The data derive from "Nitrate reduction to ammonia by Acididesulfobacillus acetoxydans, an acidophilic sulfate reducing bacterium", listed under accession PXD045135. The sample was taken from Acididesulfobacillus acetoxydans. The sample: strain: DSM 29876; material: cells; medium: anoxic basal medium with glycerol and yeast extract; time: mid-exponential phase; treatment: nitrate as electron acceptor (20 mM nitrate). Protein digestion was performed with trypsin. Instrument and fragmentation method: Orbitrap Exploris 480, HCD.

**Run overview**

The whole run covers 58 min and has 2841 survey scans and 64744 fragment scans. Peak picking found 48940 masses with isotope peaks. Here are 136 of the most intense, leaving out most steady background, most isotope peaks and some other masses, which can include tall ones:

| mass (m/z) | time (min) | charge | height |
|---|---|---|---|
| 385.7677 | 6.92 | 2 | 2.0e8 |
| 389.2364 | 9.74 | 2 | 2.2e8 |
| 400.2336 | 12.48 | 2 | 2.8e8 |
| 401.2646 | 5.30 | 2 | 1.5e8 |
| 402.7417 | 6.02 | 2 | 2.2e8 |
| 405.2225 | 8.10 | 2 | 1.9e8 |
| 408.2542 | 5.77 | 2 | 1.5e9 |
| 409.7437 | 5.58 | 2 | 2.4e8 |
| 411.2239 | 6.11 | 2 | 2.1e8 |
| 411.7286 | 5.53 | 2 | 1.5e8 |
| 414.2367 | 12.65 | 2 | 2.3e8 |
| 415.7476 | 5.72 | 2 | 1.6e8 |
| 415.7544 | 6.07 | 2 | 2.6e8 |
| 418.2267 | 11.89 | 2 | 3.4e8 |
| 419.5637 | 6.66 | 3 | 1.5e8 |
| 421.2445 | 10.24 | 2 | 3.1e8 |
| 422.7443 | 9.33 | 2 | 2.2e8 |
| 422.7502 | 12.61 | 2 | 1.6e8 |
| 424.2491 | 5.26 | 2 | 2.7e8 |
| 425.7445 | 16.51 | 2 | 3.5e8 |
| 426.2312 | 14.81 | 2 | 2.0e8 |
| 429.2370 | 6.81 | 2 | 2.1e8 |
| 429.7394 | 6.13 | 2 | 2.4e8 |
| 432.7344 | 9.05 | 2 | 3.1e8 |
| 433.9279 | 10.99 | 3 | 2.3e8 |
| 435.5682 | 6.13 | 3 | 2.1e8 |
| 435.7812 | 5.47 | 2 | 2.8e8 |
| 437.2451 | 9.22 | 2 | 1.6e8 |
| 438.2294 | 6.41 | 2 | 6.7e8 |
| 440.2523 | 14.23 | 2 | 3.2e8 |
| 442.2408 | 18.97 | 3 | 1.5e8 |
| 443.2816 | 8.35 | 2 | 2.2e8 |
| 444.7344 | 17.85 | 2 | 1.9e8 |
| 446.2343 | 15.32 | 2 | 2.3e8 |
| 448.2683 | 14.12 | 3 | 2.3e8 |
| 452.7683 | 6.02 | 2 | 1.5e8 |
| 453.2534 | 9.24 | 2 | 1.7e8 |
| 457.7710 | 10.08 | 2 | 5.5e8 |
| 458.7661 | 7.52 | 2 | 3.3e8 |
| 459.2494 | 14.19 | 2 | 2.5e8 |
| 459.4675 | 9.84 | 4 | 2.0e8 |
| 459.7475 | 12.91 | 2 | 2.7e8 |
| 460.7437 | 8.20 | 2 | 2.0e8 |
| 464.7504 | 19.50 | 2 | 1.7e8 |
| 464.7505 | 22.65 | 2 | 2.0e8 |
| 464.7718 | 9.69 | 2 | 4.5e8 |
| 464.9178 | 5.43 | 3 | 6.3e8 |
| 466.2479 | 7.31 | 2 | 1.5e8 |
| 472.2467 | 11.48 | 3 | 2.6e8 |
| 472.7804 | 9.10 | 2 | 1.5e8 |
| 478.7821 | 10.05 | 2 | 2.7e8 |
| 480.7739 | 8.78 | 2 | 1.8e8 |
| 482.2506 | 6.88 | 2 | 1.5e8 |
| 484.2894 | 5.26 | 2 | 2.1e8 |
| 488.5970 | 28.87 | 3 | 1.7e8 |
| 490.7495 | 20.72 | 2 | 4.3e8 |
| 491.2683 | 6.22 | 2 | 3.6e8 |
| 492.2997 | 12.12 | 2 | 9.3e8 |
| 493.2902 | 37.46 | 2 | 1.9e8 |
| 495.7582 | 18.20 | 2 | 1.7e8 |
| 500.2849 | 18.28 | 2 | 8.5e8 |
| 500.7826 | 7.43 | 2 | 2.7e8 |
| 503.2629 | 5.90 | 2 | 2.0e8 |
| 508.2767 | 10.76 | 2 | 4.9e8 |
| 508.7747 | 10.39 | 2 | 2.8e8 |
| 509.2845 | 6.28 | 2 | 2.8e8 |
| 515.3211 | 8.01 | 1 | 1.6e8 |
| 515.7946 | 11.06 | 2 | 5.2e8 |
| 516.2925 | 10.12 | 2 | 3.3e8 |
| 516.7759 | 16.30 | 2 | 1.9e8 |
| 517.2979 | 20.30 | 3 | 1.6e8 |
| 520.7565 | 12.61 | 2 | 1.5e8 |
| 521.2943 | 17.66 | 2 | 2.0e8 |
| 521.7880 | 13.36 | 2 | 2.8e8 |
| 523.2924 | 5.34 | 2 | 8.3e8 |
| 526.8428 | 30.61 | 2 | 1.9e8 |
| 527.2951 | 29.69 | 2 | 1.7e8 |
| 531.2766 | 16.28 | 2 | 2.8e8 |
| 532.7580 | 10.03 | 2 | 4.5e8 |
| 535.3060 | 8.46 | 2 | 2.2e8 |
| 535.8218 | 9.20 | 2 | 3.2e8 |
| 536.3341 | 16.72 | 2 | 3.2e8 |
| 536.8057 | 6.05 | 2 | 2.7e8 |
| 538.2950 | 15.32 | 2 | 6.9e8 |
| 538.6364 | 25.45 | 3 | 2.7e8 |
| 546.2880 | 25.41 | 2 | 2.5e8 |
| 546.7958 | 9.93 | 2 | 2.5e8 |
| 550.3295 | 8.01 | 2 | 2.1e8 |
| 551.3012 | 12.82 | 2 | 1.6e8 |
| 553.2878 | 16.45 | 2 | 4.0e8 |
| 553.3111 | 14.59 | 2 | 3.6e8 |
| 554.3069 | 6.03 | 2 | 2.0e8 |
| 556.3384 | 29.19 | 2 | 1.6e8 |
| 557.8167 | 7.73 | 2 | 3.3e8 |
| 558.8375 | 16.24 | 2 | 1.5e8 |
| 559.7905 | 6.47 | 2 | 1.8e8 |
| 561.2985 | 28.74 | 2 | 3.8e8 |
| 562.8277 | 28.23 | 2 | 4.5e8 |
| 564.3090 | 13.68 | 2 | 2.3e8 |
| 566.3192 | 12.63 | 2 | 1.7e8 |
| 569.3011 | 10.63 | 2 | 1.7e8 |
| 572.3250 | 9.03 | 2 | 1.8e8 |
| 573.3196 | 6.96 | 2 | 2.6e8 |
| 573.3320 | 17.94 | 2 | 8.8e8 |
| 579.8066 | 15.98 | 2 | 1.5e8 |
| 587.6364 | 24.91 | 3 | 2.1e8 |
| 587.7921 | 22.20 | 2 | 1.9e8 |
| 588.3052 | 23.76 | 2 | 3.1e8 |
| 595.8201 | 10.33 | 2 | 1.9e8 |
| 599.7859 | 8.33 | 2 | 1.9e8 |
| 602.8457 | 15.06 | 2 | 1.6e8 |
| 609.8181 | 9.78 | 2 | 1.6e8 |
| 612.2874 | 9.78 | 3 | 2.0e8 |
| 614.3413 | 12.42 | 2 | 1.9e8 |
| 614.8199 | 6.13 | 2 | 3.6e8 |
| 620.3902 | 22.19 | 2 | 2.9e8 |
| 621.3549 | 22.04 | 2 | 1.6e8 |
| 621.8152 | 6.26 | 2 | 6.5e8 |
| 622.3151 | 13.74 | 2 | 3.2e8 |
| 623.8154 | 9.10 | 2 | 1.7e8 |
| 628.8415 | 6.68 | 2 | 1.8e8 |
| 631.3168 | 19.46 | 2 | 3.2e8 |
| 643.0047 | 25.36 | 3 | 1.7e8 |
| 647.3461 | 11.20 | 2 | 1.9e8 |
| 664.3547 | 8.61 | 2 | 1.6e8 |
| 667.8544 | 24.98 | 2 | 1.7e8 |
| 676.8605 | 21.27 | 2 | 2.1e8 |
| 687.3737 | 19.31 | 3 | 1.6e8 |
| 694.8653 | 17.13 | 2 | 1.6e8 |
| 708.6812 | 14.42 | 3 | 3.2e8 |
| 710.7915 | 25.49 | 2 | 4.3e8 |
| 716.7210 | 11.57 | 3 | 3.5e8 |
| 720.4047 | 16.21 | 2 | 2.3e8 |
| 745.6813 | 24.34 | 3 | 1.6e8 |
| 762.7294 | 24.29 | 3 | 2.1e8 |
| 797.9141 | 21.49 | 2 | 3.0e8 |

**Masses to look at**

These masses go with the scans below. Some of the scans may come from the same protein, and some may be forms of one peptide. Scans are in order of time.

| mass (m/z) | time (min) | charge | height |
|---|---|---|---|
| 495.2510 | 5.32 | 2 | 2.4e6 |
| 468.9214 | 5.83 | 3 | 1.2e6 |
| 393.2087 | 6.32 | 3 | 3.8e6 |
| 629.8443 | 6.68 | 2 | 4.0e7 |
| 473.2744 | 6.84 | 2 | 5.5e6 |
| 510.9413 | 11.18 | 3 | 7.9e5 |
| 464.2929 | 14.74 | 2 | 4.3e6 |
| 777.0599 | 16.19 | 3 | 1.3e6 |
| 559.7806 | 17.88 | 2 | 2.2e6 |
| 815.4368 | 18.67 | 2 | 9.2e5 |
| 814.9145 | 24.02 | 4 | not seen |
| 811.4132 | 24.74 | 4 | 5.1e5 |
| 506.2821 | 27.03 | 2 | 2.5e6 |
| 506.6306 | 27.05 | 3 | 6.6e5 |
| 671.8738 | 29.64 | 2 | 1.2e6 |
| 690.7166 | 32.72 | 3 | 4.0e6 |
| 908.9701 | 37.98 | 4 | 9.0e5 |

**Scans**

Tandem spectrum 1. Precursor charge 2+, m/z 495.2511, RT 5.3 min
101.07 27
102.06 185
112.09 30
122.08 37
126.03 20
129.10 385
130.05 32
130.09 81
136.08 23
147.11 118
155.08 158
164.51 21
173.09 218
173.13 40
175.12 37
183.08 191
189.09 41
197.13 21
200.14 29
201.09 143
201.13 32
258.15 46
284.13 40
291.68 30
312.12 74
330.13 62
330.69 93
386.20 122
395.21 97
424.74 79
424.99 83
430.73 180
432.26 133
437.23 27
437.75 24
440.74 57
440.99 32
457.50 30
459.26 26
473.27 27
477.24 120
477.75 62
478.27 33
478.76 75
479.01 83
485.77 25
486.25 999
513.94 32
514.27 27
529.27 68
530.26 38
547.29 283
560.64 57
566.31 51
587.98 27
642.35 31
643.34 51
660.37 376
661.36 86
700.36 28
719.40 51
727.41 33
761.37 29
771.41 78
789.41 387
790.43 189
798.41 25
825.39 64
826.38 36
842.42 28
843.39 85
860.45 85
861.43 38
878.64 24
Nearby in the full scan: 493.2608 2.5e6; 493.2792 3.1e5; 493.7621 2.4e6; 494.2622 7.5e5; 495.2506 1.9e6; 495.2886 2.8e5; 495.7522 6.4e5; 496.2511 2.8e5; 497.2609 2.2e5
Candidates, best first:
#1 EAELDREK, 99%
Marked peaks: 102.06 -> a1+; 112.09 -> immonium R-NH3; 129.10 -> y1-H2O+; 130.09 -> y1-NH3+; 147.11 -> y1+; 173.09 -> a2+; 183.08 -> b2-H2O+; 201.09 -> b2+; 258.15 -> y2-H2O+; 312.12 -> b3-H2O+; 330.13 -> b3+; 330.69 -> y5++; 386.20 -> y6-H2O++; 395.21 -> y6++; 430.73 -> y7++; 432.26 -> y3+; 486.25 -> parent-H2O++; 514.27 -> int ELDR; 529.27 -> y4-H2O+; 530.26 -> y4-NH3+; 547.29 -> y4+; 643.34 -> y5-NH3+; 660.37 -> y5+; 771.41 -> y6-H2O+; 789.41 -> y6+; 843.39 -> b7+; 860.45 -> y7+

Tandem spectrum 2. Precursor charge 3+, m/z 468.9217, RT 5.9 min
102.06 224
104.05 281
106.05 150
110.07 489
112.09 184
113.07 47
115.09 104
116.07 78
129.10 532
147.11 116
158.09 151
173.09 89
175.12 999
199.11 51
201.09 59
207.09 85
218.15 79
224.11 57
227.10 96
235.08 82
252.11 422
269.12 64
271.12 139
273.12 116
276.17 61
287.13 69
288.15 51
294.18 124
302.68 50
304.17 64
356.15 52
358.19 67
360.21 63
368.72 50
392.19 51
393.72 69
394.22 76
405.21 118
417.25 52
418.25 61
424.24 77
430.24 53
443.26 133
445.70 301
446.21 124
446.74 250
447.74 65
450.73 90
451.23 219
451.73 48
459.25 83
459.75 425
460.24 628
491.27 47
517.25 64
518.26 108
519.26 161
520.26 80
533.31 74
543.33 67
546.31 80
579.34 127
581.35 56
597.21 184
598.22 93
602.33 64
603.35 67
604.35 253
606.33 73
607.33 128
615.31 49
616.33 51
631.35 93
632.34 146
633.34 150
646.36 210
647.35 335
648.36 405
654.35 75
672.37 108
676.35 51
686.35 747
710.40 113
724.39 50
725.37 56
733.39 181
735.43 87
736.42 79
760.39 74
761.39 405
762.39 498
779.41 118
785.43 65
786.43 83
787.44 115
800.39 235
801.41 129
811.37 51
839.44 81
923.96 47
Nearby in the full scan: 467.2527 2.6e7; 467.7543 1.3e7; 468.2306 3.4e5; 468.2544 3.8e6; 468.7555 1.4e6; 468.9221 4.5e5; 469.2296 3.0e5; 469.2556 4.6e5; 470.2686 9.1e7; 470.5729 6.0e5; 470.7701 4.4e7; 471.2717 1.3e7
Candidates, best first:
#1 ARTTLEEAKETR, 99%
Marked peaks: 102.06 -> immonium E; 112.09 -> immonium R-NH3; 158.09 -> y1-NH3+; 175.12 -> y1+; 276.17 -> y2+; 302.68 -> y5++; 358.19 -> y6-H2O++; 405.21 -> y3+; 430.24 -> b4+; 533.31 -> y4+; 543.33 -> b5+; 604.35 -> y5+; 654.35 -> b6-H2O+; 672.37 -> b6+; 733.39 -> y6+; 801.41 -> b7+

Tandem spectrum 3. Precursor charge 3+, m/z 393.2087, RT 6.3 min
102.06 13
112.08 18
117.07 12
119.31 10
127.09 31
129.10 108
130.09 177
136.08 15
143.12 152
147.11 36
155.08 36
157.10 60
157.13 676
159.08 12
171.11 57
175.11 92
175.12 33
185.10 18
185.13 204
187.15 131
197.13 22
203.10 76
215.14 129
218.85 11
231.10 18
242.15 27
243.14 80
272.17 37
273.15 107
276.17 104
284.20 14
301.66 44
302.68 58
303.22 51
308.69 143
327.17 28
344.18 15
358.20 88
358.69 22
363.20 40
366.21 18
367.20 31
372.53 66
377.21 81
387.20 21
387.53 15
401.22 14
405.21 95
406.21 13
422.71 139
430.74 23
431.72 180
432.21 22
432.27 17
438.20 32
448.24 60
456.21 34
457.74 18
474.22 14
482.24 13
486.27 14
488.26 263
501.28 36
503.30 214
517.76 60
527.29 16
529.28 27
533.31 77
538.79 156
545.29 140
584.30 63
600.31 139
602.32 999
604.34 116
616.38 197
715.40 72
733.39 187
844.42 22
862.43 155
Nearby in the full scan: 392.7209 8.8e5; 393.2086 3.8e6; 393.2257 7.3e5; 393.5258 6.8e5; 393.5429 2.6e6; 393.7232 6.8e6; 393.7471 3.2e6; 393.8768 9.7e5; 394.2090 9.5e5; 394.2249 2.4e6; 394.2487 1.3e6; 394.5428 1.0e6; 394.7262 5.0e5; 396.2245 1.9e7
Against scan 2, this peptide measures about 227.14 Da lighter. Shared peaks include scan 2's y2+, y3+, y4+, y5+, y5++ and y6+. Shifted by that mass: scan 2's b4+ to 203.10 (b2+ here).
Candidates, best first:
#1 TTLEEAKETR, 99%
Marked peaks: 102.06 -> immonium E; 175.11 -> a2+; 185.10 -> b2-H2O+; 203.10 -> b2+; 276.17 -> y2+; 302.68 -> y5++; 344.18 -> int TLE; 358.20 -> y6-H2O++; 367.20 -> y6++; 387.20 -> b7++; 405.21 -> y3+; 422.71 -> y7-H2O++; 431.72 -> y7++; 488.26 -> y8++; 533.31 -> y4+; 538.79 -> y9++; 604.34 -> y5+; 733.39 -> y6+; 844.42 -> y7-H2O+; 862.43 -> y7+
Looks chimeric with: ALGPATEK/2 at m/z 393.72, with 147.11 -> y1+; 185.13 -> b2+; 242.15 -> b3+; 377.21 -> y3+; 448.24 -> y4+; 545.29 -> y5+; 602.32 -> y6+

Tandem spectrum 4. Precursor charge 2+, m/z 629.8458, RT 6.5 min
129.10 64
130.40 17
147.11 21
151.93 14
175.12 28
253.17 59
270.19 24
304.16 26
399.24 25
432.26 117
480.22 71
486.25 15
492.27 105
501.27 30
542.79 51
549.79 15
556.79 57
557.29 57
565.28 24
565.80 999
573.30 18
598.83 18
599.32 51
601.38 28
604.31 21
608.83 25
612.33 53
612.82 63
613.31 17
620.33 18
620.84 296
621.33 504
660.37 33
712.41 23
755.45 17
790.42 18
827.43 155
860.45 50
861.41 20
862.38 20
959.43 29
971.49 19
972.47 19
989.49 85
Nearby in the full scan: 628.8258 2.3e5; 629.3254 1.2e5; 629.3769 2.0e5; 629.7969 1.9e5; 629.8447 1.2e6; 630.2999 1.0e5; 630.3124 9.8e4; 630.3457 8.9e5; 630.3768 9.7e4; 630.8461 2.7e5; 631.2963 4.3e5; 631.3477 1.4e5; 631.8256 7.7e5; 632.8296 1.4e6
Relative to scan 1, the neutral mass is about 269.19 Da heavier. The peaks in common include that scan's y1+, y3+, y5+ and y7+. Shifted by that mass: scan 1's b3+ to 599.32 (b5+ here).
Candidates, best first:
#1 LREAELDREK, 99%
Marked peaks: 129.10 -> y1-H2O+; 147.11 -> y1+; 253.17 -> b2-NH3+; 270.19 -> b2+; 399.24 -> b3+; 432.26 -> y3+; 486.25 -> y8-H2O++; 492.27 -> b8++; 556.79 -> b9++; 557.29 -> b9++ M+1; 573.30 -> y9++; 599.32 -> b5+; 620.84 -> parent-H2O++; 621.33 -> parent-NH3++; 660.37 -> y5+; 712.41 -> b6+; 827.43 -> b7+; 860.45 -> y7+; 971.49 -> y8-H2O+; 972.47 -> y8-NH3+; 989.49 -> y8+

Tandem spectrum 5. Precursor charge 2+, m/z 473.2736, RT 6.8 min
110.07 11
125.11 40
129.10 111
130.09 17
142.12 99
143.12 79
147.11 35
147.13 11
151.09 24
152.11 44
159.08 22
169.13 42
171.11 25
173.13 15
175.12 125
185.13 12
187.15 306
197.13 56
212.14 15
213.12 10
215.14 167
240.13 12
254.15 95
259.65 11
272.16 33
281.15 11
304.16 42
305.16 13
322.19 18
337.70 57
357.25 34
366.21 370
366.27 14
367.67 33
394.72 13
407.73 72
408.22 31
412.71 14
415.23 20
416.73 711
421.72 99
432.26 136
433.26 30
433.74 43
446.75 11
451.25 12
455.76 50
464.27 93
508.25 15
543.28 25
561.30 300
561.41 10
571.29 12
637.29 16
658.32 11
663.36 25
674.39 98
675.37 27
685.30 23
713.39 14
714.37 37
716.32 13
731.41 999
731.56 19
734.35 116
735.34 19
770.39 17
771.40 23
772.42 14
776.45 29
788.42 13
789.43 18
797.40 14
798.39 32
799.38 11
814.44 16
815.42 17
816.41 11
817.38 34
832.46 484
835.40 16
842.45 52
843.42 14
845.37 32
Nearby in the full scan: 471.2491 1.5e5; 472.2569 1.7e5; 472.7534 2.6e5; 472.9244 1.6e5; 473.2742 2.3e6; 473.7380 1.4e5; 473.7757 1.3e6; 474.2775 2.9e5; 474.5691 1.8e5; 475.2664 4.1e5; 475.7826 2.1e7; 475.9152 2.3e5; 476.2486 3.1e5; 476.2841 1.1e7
Candidates, best first:
#1 LTGLEKER, 90%
#2 LTGLEREK, 5%
Marked peaks under the best match: 143.12 -> int GL-CO; 159.08 -> int TG; 171.11 -> int GL; 175.12 -> y1+; 187.15 -> a2+; 197.13 -> b2-H2O+; 215.14 -> b2+; 254.15 -> b3-H2O+; 281.15 -> y4++; 304.16 -> y2+; 337.70 -> y5++; 366.21 -> y6++; 407.73 -> y7-H2O++; 408.22 -> y7-NH3++; 415.23 -> y3-NH3+; 416.73 -> y7++; 432.26 -> y3+; 464.27 -> parent-H2O++; 561.30 -> y4+; 674.39 -> y5+; 713.39 -> y6-H2O+; 731.41 -> y6+; 814.44 -> y7-H2O+; 815.42 -> y7-NH3+; 832.46 -> y7+

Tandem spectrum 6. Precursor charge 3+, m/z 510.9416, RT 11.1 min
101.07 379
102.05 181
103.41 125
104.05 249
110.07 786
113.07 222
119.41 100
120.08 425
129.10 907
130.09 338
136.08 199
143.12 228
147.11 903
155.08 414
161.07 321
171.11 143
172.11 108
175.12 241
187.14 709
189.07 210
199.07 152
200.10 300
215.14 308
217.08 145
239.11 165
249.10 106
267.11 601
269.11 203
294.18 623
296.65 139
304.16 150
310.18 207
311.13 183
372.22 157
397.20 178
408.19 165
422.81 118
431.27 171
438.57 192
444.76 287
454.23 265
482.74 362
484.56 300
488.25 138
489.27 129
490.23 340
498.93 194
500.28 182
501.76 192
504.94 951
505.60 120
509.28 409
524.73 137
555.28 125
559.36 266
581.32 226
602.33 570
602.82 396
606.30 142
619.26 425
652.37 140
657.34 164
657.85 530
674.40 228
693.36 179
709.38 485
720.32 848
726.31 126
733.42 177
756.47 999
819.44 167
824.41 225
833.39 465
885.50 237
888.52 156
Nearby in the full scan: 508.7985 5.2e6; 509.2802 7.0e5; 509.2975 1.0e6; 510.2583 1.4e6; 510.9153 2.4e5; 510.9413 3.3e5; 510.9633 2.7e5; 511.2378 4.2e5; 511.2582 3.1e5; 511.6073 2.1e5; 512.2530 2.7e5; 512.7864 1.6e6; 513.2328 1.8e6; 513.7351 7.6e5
Candidates, best first:
#1 QAQWETLDKQRK, 99%
Marked peaks: 101.07 -> a1+; 102.05 -> immonium E; 129.10 -> y1-H2O+; 130.09 -> y1-NH3+; 147.11 -> y1+; 172.11 -> a2+; 200.10 -> b2+; 311.13 -> b3-NH3+; 431.27 -> y3+; 444.76 -> y7++; 500.28 -> y8-H2O++; 504.94 -> parent-H2O+++; 509.28 -> y8++; 559.36 -> y4+; 602.33 -> y9++; 657.34 -> y10-H2O++; 657.85 -> y10-NH3++; 674.40 -> y5+; 693.36 -> y11-NH3++; 726.31 -> b6-H2O+; 888.52 -> y7+

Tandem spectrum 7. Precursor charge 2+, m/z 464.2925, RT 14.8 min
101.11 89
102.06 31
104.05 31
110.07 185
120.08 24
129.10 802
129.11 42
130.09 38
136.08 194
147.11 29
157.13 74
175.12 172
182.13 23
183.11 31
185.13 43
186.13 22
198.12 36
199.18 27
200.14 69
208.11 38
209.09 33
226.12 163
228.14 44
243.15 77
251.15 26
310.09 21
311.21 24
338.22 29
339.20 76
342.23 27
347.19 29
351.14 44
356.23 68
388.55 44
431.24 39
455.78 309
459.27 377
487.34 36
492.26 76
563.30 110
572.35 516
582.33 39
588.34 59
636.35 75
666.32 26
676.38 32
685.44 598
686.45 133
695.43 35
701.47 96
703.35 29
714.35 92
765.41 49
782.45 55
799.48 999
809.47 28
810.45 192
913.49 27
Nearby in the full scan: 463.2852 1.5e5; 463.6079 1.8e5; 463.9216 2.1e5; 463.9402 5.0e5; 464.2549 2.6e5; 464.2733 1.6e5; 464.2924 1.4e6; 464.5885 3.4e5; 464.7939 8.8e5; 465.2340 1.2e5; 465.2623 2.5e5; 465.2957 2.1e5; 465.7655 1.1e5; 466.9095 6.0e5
Candidates, best first:
#1 KNLLGNLR, 99%
Marked peaks: 101.11 -> a1+; 129.11 -> immonium R; 175.12 -> y1+; 200.14 -> int NL-CO; 226.12 -> b2-NH3+; 228.14 -> int NL; 243.15 -> b2+; 338.22 -> b3-H2O+; 339.20 -> b3-NH3+; 356.23 -> b3+; 455.78 -> parent-NH3++; 459.27 -> y4+; 572.35 -> y5+; 685.44 -> y6+; 782.45 -> y7-NH3+; 799.48 -> y7+

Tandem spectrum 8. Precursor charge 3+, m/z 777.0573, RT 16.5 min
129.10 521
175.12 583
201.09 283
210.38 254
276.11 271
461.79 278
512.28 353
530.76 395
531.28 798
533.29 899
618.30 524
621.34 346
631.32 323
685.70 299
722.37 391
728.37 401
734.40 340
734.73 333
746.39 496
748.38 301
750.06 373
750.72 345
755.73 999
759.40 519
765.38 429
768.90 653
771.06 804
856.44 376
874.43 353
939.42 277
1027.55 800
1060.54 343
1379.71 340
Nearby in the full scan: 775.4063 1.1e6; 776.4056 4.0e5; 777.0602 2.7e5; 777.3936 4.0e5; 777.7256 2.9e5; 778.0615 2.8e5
Candidates, best first:
#1 EAELDREKAAGVWQKANEER, 90%
Marked peaks: 175.12 -> y1+; 201.09 -> b2+; 530.76 -> y8++; 618.30 -> y5+; 728.37 -> b13++; 746.39 -> y6+; 771.06 -> parent-H2O+++; 856.44 -> b15++; 874.43 -> y7+; 1060.54 -> y8+

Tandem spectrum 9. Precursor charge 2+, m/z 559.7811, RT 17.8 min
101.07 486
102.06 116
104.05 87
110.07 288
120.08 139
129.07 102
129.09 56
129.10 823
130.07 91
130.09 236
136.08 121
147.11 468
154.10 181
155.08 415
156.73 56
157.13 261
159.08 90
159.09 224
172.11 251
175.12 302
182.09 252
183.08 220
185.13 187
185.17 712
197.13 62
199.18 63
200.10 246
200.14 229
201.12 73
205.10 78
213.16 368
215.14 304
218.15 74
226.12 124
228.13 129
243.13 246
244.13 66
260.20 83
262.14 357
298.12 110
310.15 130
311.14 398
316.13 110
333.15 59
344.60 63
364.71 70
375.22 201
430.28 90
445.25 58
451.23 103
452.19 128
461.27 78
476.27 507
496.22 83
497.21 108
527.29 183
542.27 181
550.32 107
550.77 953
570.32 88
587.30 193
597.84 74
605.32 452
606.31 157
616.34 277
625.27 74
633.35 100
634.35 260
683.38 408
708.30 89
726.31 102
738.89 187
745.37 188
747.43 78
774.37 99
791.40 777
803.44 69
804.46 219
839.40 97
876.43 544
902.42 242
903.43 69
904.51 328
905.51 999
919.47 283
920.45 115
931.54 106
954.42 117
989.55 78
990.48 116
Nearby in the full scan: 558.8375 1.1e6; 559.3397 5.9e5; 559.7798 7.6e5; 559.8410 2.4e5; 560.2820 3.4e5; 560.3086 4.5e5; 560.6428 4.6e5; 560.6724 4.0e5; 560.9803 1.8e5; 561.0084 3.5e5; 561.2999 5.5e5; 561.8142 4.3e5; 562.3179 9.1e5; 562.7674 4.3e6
Against scan 6, the neutral mass is about 412.26 Da lighter. The peaks in common include that scan's b2+ and y1+. Moved by the same mass: that scan's y5+ to 262.14 (y2+ here), y7+ to 476.27 (y4+ here).
Candidates, best first:
#1 QAQWETLDK, 99%
Marked peaks: 101.07 -> a1+; 102.06 -> immonium E; 129.10 -> y1-H2O+; 130.09 -> y1-NH3+; 147.11 -> y1+; 159.09 -> immonium W; 172.11 -> a2+; 182.09 -> b2-H2O+; 183.08 -> b2-NH3+; 197.13 -> int TL-H2O; 200.10 -> b2+; 215.14 -> int TL; 244.13 -> y2-H2O+; 262.14 -> y2+; 298.12 -> int WE-H2O; 310.15 -> b3-H2O+; 311.14 -> b3-NH3+; 316.13 -> int WE; 375.22 -> y3+; 451.23 -> y7-H2O++; 476.27 -> y4+; 497.21 -> b4-NH3+; 550.77 -> parent-H2O++; 587.30 -> y5-H2O+; 605.32 -> y5+; 625.27 -> b5-H2O+; 726.31 -> b6-H2O+; 774.37 -> y6-NH3+; 791.40 -> y6+; 839.40 -> b7-H2O+; 902.42 -> y7-NH3+; 919.47 -> y7+; 954.42 -> b8-H2O+; 990.48 -> y8+

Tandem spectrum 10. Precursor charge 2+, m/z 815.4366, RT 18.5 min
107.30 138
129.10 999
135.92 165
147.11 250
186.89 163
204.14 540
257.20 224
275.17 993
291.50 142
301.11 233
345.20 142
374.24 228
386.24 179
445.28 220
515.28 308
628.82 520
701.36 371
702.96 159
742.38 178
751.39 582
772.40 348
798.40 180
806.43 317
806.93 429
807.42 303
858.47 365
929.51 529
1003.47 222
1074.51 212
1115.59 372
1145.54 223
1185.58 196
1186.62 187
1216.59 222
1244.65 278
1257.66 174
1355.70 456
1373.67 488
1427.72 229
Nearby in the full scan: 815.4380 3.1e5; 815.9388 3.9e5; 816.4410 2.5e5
Candidates, best first:
#1 KKEEWAGNLEAVAGK, 99%
Marked peaks: 129.10 -> y1-H2O+; 147.11 -> y1+; 204.14 -> y2+; 257.20 -> b2+; 275.17 -> y3+; 374.24 -> y4+; 386.24 -> b3+; 445.28 -> y5+; 515.28 -> b4+; 628.82 -> b11++; 701.36 -> b5+; 742.38 -> b14++; 751.39 -> y14++; 772.40 -> b6+; 806.43 -> parent-H2O++; 806.93 -> parent-NH3++; 858.47 -> y9+; 929.51 -> y10+; 1115.59 -> y11+; 1185.58 -> b10+; 1244.65 -> y12+; 1355.70 -> b12+; 1373.67 -> y13+

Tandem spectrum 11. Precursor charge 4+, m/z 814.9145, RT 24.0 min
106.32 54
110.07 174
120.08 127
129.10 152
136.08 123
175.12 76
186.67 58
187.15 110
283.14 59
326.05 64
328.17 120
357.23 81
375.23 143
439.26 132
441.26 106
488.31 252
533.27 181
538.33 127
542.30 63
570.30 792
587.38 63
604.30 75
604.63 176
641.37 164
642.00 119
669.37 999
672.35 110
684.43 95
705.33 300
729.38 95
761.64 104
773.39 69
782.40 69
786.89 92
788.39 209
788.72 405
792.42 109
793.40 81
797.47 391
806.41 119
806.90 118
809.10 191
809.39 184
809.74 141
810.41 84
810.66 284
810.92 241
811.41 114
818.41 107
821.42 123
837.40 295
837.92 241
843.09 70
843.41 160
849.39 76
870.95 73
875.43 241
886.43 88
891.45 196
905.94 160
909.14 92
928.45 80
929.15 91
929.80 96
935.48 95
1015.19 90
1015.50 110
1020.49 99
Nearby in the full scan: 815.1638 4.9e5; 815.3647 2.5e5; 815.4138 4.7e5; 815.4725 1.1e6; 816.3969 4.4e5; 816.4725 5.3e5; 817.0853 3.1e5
Candidates, best first:
#1 LTEQLKQTEFDLHGVEKEQQGLGDASAER, 90%
Marked peaks: 110.07 -> immonium H; 120.08 -> immonium F; 175.12 -> y1+; 187.15 -> a2+; 533.27 -> y5+; 604.30 -> y17+++; 642.00 -> y18+++; 705.33 -> y7+; 792.42 -> b13++; 810.41 -> parent-H2O++++; 810.66 -> parent-NH3++++; 818.41 -> y8+; 875.43 -> y9+; 891.45 -> y24+++; 905.94 -> y17++; 929.15 -> y25+++

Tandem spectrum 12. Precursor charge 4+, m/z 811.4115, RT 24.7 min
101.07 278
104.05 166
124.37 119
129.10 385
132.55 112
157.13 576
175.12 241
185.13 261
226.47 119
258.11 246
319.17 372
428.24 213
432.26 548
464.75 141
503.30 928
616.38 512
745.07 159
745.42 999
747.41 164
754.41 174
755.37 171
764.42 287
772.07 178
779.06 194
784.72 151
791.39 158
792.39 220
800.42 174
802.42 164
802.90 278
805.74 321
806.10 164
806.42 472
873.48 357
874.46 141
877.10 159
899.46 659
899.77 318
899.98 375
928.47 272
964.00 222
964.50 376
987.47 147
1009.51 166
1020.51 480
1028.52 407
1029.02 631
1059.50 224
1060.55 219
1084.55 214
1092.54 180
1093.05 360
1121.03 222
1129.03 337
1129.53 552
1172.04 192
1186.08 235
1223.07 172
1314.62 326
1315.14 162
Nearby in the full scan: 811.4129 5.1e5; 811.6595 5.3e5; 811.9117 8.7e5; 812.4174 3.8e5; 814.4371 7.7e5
Candidates, best first:
#1 ALTEKQQEMQEEGNQRELNLQELAISGR, 99%
Marked peaks: 101.07 -> immonium Q; 104.05 -> immonium M; 157.13 -> a2+; 175.12 -> y1+; 185.13 -> b2+; 258.11 -> int QE; 319.17 -> y3+; 428.24 -> y8-H2O++; 432.26 -> y4+; 464.75 -> b8++; 503.30 -> y5+; 616.38 -> y6+; 745.42 -> y7+; 873.48 -> y8+; 899.46 -> y16++; 928.47 -> b8+; 964.00 -> y17++; 964.50 -> y17++ M+1; 1028.52 -> y18++; 1029.02 -> y18++ M+1; 1059.50 -> b9+; 1092.54 -> y19++; 1093.05 -> y19++ M+1; 1129.03 -> b19++; 1129.53 -> b19++ M+1

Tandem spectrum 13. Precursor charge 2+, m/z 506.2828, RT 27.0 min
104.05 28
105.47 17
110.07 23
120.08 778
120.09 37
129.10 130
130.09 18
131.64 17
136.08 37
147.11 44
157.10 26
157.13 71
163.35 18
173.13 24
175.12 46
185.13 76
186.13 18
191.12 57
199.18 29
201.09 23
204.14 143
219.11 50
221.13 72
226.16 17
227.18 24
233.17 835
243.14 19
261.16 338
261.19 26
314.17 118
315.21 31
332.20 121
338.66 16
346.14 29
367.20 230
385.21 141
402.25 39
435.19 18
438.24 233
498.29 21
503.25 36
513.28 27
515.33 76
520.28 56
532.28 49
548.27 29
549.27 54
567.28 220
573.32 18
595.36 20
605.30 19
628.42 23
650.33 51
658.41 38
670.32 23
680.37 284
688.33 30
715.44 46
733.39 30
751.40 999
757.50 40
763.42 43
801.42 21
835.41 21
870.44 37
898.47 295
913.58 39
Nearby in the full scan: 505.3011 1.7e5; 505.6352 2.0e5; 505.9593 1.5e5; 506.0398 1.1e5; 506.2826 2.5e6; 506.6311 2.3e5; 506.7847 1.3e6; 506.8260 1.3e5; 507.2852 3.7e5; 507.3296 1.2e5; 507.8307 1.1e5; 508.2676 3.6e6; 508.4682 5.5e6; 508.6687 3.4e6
Candidates, best first:
#1 LFALEAYGK, 99%
Marked peaks: 120.08 -> immonium F; 129.10 -> y1-H2O+; 130.09 -> y1-NH3+; 136.08 -> immonium Y; 147.11 -> y1+; 157.13 -> int AL-CO; 185.13 -> int AL; 186.13 -> y2-H2O+; 191.12 -> int FA-CO; 201.09 -> int EA; 204.14 -> y2+; 219.11 -> int FA; 233.17 -> a2+; 243.14 -> int LE; 261.16 -> b2+; 314.17 -> int ALE; 332.20 -> b3+; 367.20 -> y3+; 385.21 -> int ALEA; 438.24 -> y4+; 549.27 -> y5-H2O+; 567.28 -> y5+; 680.37 -> y6+; 733.39 -> y7-H2O+; 751.40 -> y7+; 898.47 -> y8+

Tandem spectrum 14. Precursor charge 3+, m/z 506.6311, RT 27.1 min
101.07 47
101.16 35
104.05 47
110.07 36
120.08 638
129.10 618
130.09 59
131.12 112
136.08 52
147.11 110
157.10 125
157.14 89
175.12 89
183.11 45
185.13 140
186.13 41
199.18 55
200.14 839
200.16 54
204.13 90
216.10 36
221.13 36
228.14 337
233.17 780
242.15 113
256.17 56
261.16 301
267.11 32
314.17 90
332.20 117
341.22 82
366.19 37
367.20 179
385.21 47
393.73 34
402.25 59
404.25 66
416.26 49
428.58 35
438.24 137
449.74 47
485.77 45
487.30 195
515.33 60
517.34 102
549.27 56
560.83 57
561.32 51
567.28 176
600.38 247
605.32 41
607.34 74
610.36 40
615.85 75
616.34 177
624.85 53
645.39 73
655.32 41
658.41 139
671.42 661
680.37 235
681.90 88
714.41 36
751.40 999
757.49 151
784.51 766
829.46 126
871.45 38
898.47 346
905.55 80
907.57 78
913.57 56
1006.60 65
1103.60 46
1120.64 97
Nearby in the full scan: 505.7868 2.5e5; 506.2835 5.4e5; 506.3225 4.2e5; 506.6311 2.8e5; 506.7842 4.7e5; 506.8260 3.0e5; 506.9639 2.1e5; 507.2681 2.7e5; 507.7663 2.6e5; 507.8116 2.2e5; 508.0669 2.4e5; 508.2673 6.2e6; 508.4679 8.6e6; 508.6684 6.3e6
Candidates, best first:
#1 GVLQNTFLQLKEK, 99%
Marked peaks: 101.07 -> immonium Q; 120.08 -> immonium F; 129.10 -> a2+; 130.09 -> y1-NH3+; 147.11 -> y1+; 157.10 -> b2+; 341.22 -> int VLQ; 404.25 -> y3+; 517.34 -> y4+; 615.85 -> y10-H2O++; 616.34 -> y10-NH3++; 624.85 -> y10++; 645.39 -> y5+; 905.55 -> y7+; 1006.60 -> y8+; 1120.64 -> y9+
Looks chimeric with: LFALEAYGK/2 at m/z 506.28, with 204.13 -> y2+; 261.16 -> b2+; 332.20 -> b3+; 367.20 -> y3+; 438.24 -> y4+; 567.28 -> y5+; 680.37 -> y6+; 751.40 -> y7+; 898.47 -> y8+

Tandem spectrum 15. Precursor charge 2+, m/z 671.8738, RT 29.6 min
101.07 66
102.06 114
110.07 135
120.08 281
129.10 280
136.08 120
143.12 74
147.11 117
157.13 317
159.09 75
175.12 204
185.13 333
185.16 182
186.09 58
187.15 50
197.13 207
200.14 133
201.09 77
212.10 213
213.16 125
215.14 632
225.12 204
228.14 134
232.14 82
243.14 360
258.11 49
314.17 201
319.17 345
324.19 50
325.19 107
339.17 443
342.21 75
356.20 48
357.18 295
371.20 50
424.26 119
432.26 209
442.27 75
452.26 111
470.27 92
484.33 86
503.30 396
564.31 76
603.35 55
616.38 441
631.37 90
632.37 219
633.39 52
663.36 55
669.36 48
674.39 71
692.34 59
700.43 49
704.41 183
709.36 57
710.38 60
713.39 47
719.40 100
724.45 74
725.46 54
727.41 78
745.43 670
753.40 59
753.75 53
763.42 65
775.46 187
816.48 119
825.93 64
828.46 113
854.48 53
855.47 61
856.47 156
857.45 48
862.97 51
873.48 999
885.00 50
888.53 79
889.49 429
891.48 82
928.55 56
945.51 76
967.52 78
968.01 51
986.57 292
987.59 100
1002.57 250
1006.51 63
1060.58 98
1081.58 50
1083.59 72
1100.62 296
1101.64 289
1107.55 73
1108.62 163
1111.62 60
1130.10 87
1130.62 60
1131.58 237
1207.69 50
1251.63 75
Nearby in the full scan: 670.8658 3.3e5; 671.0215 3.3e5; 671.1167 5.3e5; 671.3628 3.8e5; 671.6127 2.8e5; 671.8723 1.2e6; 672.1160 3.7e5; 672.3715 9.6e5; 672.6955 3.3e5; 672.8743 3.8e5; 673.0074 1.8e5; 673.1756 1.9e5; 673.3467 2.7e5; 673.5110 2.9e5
Against scan 12, the neutral mass is about 1899.88 Da lighter. Shared peaks include scan 12's y1+, y3+, y4+, y5+, y6+, y7+ and y8+.
Candidates, best first:
#1 ELNLQELAISGR, 99%
Marked peaks: 101.07 -> immonium Q; 102.06 -> a1+; 157.13 -> int LA-CO; 175.12 -> y1+; 185.13 -> int LA; 200.14 -> int LN-CO; 215.14 -> a2+; 225.12 -> b2-H2O+; 228.14 -> int LN; 232.14 -> y2+; 243.14 -> b2+; 258.11 -> int QE; 314.17 -> int ELA; 319.17 -> y3+; 339.17 -> b3-H2O+; 357.18 -> b3+; 432.26 -> y4+; 452.26 -> b4-H2O+; 470.27 -> b4+; 503.30 -> y5+; 616.38 -> y6+; 663.36 -> parent-NH3++; 709.36 -> b6-H2O+; 745.43 -> y7+; 855.47 -> y8-H2O+; 873.48 -> y8+; 986.57 -> y9+; 1083.59 -> y10-NH3+; 1100.62 -> y10+
Looks chimeric with: EIVLNAGYPLVR/2 at m/z 672.39, with 342.21 -> b3+; 484.33 -> y4+; 704.41 -> y6+; 889.49 -> y8+

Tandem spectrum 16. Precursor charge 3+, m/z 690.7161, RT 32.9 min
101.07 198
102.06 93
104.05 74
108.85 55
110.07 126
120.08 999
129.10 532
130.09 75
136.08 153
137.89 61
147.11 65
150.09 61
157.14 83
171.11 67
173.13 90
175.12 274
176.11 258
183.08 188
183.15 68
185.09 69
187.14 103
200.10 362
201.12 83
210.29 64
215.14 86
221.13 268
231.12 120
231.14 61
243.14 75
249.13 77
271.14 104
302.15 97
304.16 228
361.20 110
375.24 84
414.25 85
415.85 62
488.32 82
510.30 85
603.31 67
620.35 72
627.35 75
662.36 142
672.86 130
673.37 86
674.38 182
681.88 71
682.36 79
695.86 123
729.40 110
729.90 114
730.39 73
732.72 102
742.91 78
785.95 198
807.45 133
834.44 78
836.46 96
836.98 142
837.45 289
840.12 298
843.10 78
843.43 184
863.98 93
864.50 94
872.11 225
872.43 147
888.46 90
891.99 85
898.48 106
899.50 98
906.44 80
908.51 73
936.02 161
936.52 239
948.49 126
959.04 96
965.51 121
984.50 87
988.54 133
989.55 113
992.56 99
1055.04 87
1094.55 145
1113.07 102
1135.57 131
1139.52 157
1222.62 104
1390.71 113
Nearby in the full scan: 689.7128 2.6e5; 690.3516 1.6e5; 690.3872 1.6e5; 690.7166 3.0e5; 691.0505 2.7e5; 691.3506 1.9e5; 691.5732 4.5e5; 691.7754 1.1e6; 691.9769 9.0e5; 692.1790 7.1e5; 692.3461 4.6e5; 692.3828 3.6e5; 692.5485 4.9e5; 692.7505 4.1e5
Candidates, best first:
#1 AQAQTLLDQLEDQKISLR, 99%
Marked peaks: 101.07 -> immonium Q; 102.06 -> immonium E; 175.12 -> y1+; 183.08 -> b2-NH3+; 200.10 -> b2+; 271.14 -> b3+; 375.24 -> y3+; 488.32 -> y4+; 672.86 -> y11++; 729.40 -> y12++; 729.90 -> y12++ M+1; 785.95 -> y13++; 836.46 -> y14++; 891.99 -> y15-NH3++; 936.02 -> y16++; 936.52 -> y16++ M+1; 988.54 -> y8+
Looks chimeric with: FTALGPLLEKNPLGAHGISFPAQEQYEELKR/5 at m/z 691.57, with 249.13 -> b2+; 837.45 -> y6+; 965.51 -> y7+; 1094.55 -> y8+; 1222.62 -> y9+; 1390.71 -> y11+

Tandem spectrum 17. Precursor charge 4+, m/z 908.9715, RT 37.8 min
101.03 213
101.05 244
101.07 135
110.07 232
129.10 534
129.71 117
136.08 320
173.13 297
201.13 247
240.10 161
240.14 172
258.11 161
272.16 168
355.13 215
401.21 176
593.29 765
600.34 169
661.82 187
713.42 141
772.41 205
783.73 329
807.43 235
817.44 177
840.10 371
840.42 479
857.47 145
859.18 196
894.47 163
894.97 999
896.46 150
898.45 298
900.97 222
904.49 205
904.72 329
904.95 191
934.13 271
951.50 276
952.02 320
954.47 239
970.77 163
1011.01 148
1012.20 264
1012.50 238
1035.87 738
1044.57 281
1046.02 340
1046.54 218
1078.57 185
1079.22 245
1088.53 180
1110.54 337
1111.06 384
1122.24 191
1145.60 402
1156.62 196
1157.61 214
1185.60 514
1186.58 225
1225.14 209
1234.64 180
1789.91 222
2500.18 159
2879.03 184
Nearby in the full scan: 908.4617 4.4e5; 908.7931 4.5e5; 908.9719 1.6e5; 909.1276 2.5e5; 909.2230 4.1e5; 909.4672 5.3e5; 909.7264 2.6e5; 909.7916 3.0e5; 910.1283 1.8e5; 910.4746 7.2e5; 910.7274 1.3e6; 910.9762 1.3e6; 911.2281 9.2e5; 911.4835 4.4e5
Candidates, best first:
#1 SLAEKALAESDGLKEALLDLQDHPPGDEETLATR, 90%
Marked peaks: 101.07 -> immonium Q; 110.07 -> immonium H; 173.13 -> a2+; 201.13 -> b2+; 272.16 -> b3+; 401.21 -> b4+; 593.29 -> y11++; 600.34 -> b6+; 661.82 -> y12++; 713.42 -> b7+; 807.43 -> b16++; 840.10 -> y23+++; 896.46 -> b9-NH3+; 904.72 -> parent-NH3++++; 1046.02 -> y19++; 1088.53 -> y10+; 1110.54 -> y20++; 1185.60 -> y11+

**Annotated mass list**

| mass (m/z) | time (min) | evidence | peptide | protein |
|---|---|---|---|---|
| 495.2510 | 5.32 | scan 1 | EAELDREK | Nuclease SbcCD subunit C (A0A8S0VVR2) |
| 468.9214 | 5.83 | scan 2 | ARTTLEEAKETR | Nuclease SbcCD subunit C (A0A8S0VVR2) |
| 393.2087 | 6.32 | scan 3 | TTLEEAKETR | Nuclease SbcCD subunit C (A0A8S0VVR2) |
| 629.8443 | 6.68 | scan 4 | LREAELDREK | Nuclease SbcCD subunit C (A0A8S0VVR2) |
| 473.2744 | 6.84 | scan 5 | LTGLEKER | Nuclease SbcCD subunit C (A0A8S0VVR2) |
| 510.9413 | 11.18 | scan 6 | QAQWETLDKQRK | Nuclease SbcCD subunit C (A0A8S0VVR2) |
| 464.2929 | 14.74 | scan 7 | KNLLGNLR | Nuclease SbcCD subunit C (A0A8S0VVR2) |
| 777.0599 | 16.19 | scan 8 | EAELDREKAAGVWQKANEER | Nuclease SbcCD subunit C (A0A8S0VVR2) |
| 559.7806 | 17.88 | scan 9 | QAQWETLDK | Nuclease SbcCD subunit C (A0A8S0VVR2) |
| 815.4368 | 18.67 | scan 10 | KKEEWAGNLEAVAGK | Nuclease SbcCD subunit C (A0A8S0VVR2) |
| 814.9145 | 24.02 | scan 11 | LTEQLKQTEFDLHGVEKEQQGLGDASAER | Nuclease SbcCD subunit C (A0A8S0VVR2) |
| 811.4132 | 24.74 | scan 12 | ALTEKQQEMQEEGNQRELNLQELAISGR | Nuclease SbcCD subunit C (A0A8S0VVR2) |
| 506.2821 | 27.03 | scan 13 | LFALEAYGK | Nuclease SbcCD subunit C (A0A8S0VVR2) |
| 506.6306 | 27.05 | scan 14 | GVLQNTFLQLKEK | Nuclease SbcCD subunit C (A0A8S0VVR2) |
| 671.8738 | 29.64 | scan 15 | ELNLQELAISGR | Nuclease SbcCD subunit C (A0A8S0VVR2) |
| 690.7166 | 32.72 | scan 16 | AQAQTLLDQLEDQKISLR | Nuclease SbcCD subunit C (A0A8S0VVR2) |
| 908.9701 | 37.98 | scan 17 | SLAEKALAESDGLKEALLDLQDHPPGDEETLATR | Nuclease SbcCD subunit C (A0A8S0VVR2) |

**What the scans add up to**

- Scans 1, 2, 3, 4, 5, 6, 7, 8, 9, 10, 11, 12, 13, 14, 15, 16 and 17: 17 peptides of Nuclease SbcCD subunit C (DEACI_0396, A0A8S0VVR2). These scans cover residues 174-182, 188-216, 319-340, 368-375, 384-398, 469-502, 617-628, 647-664, 697-704, 812-839 and 1006-1030 of its 1204 residues.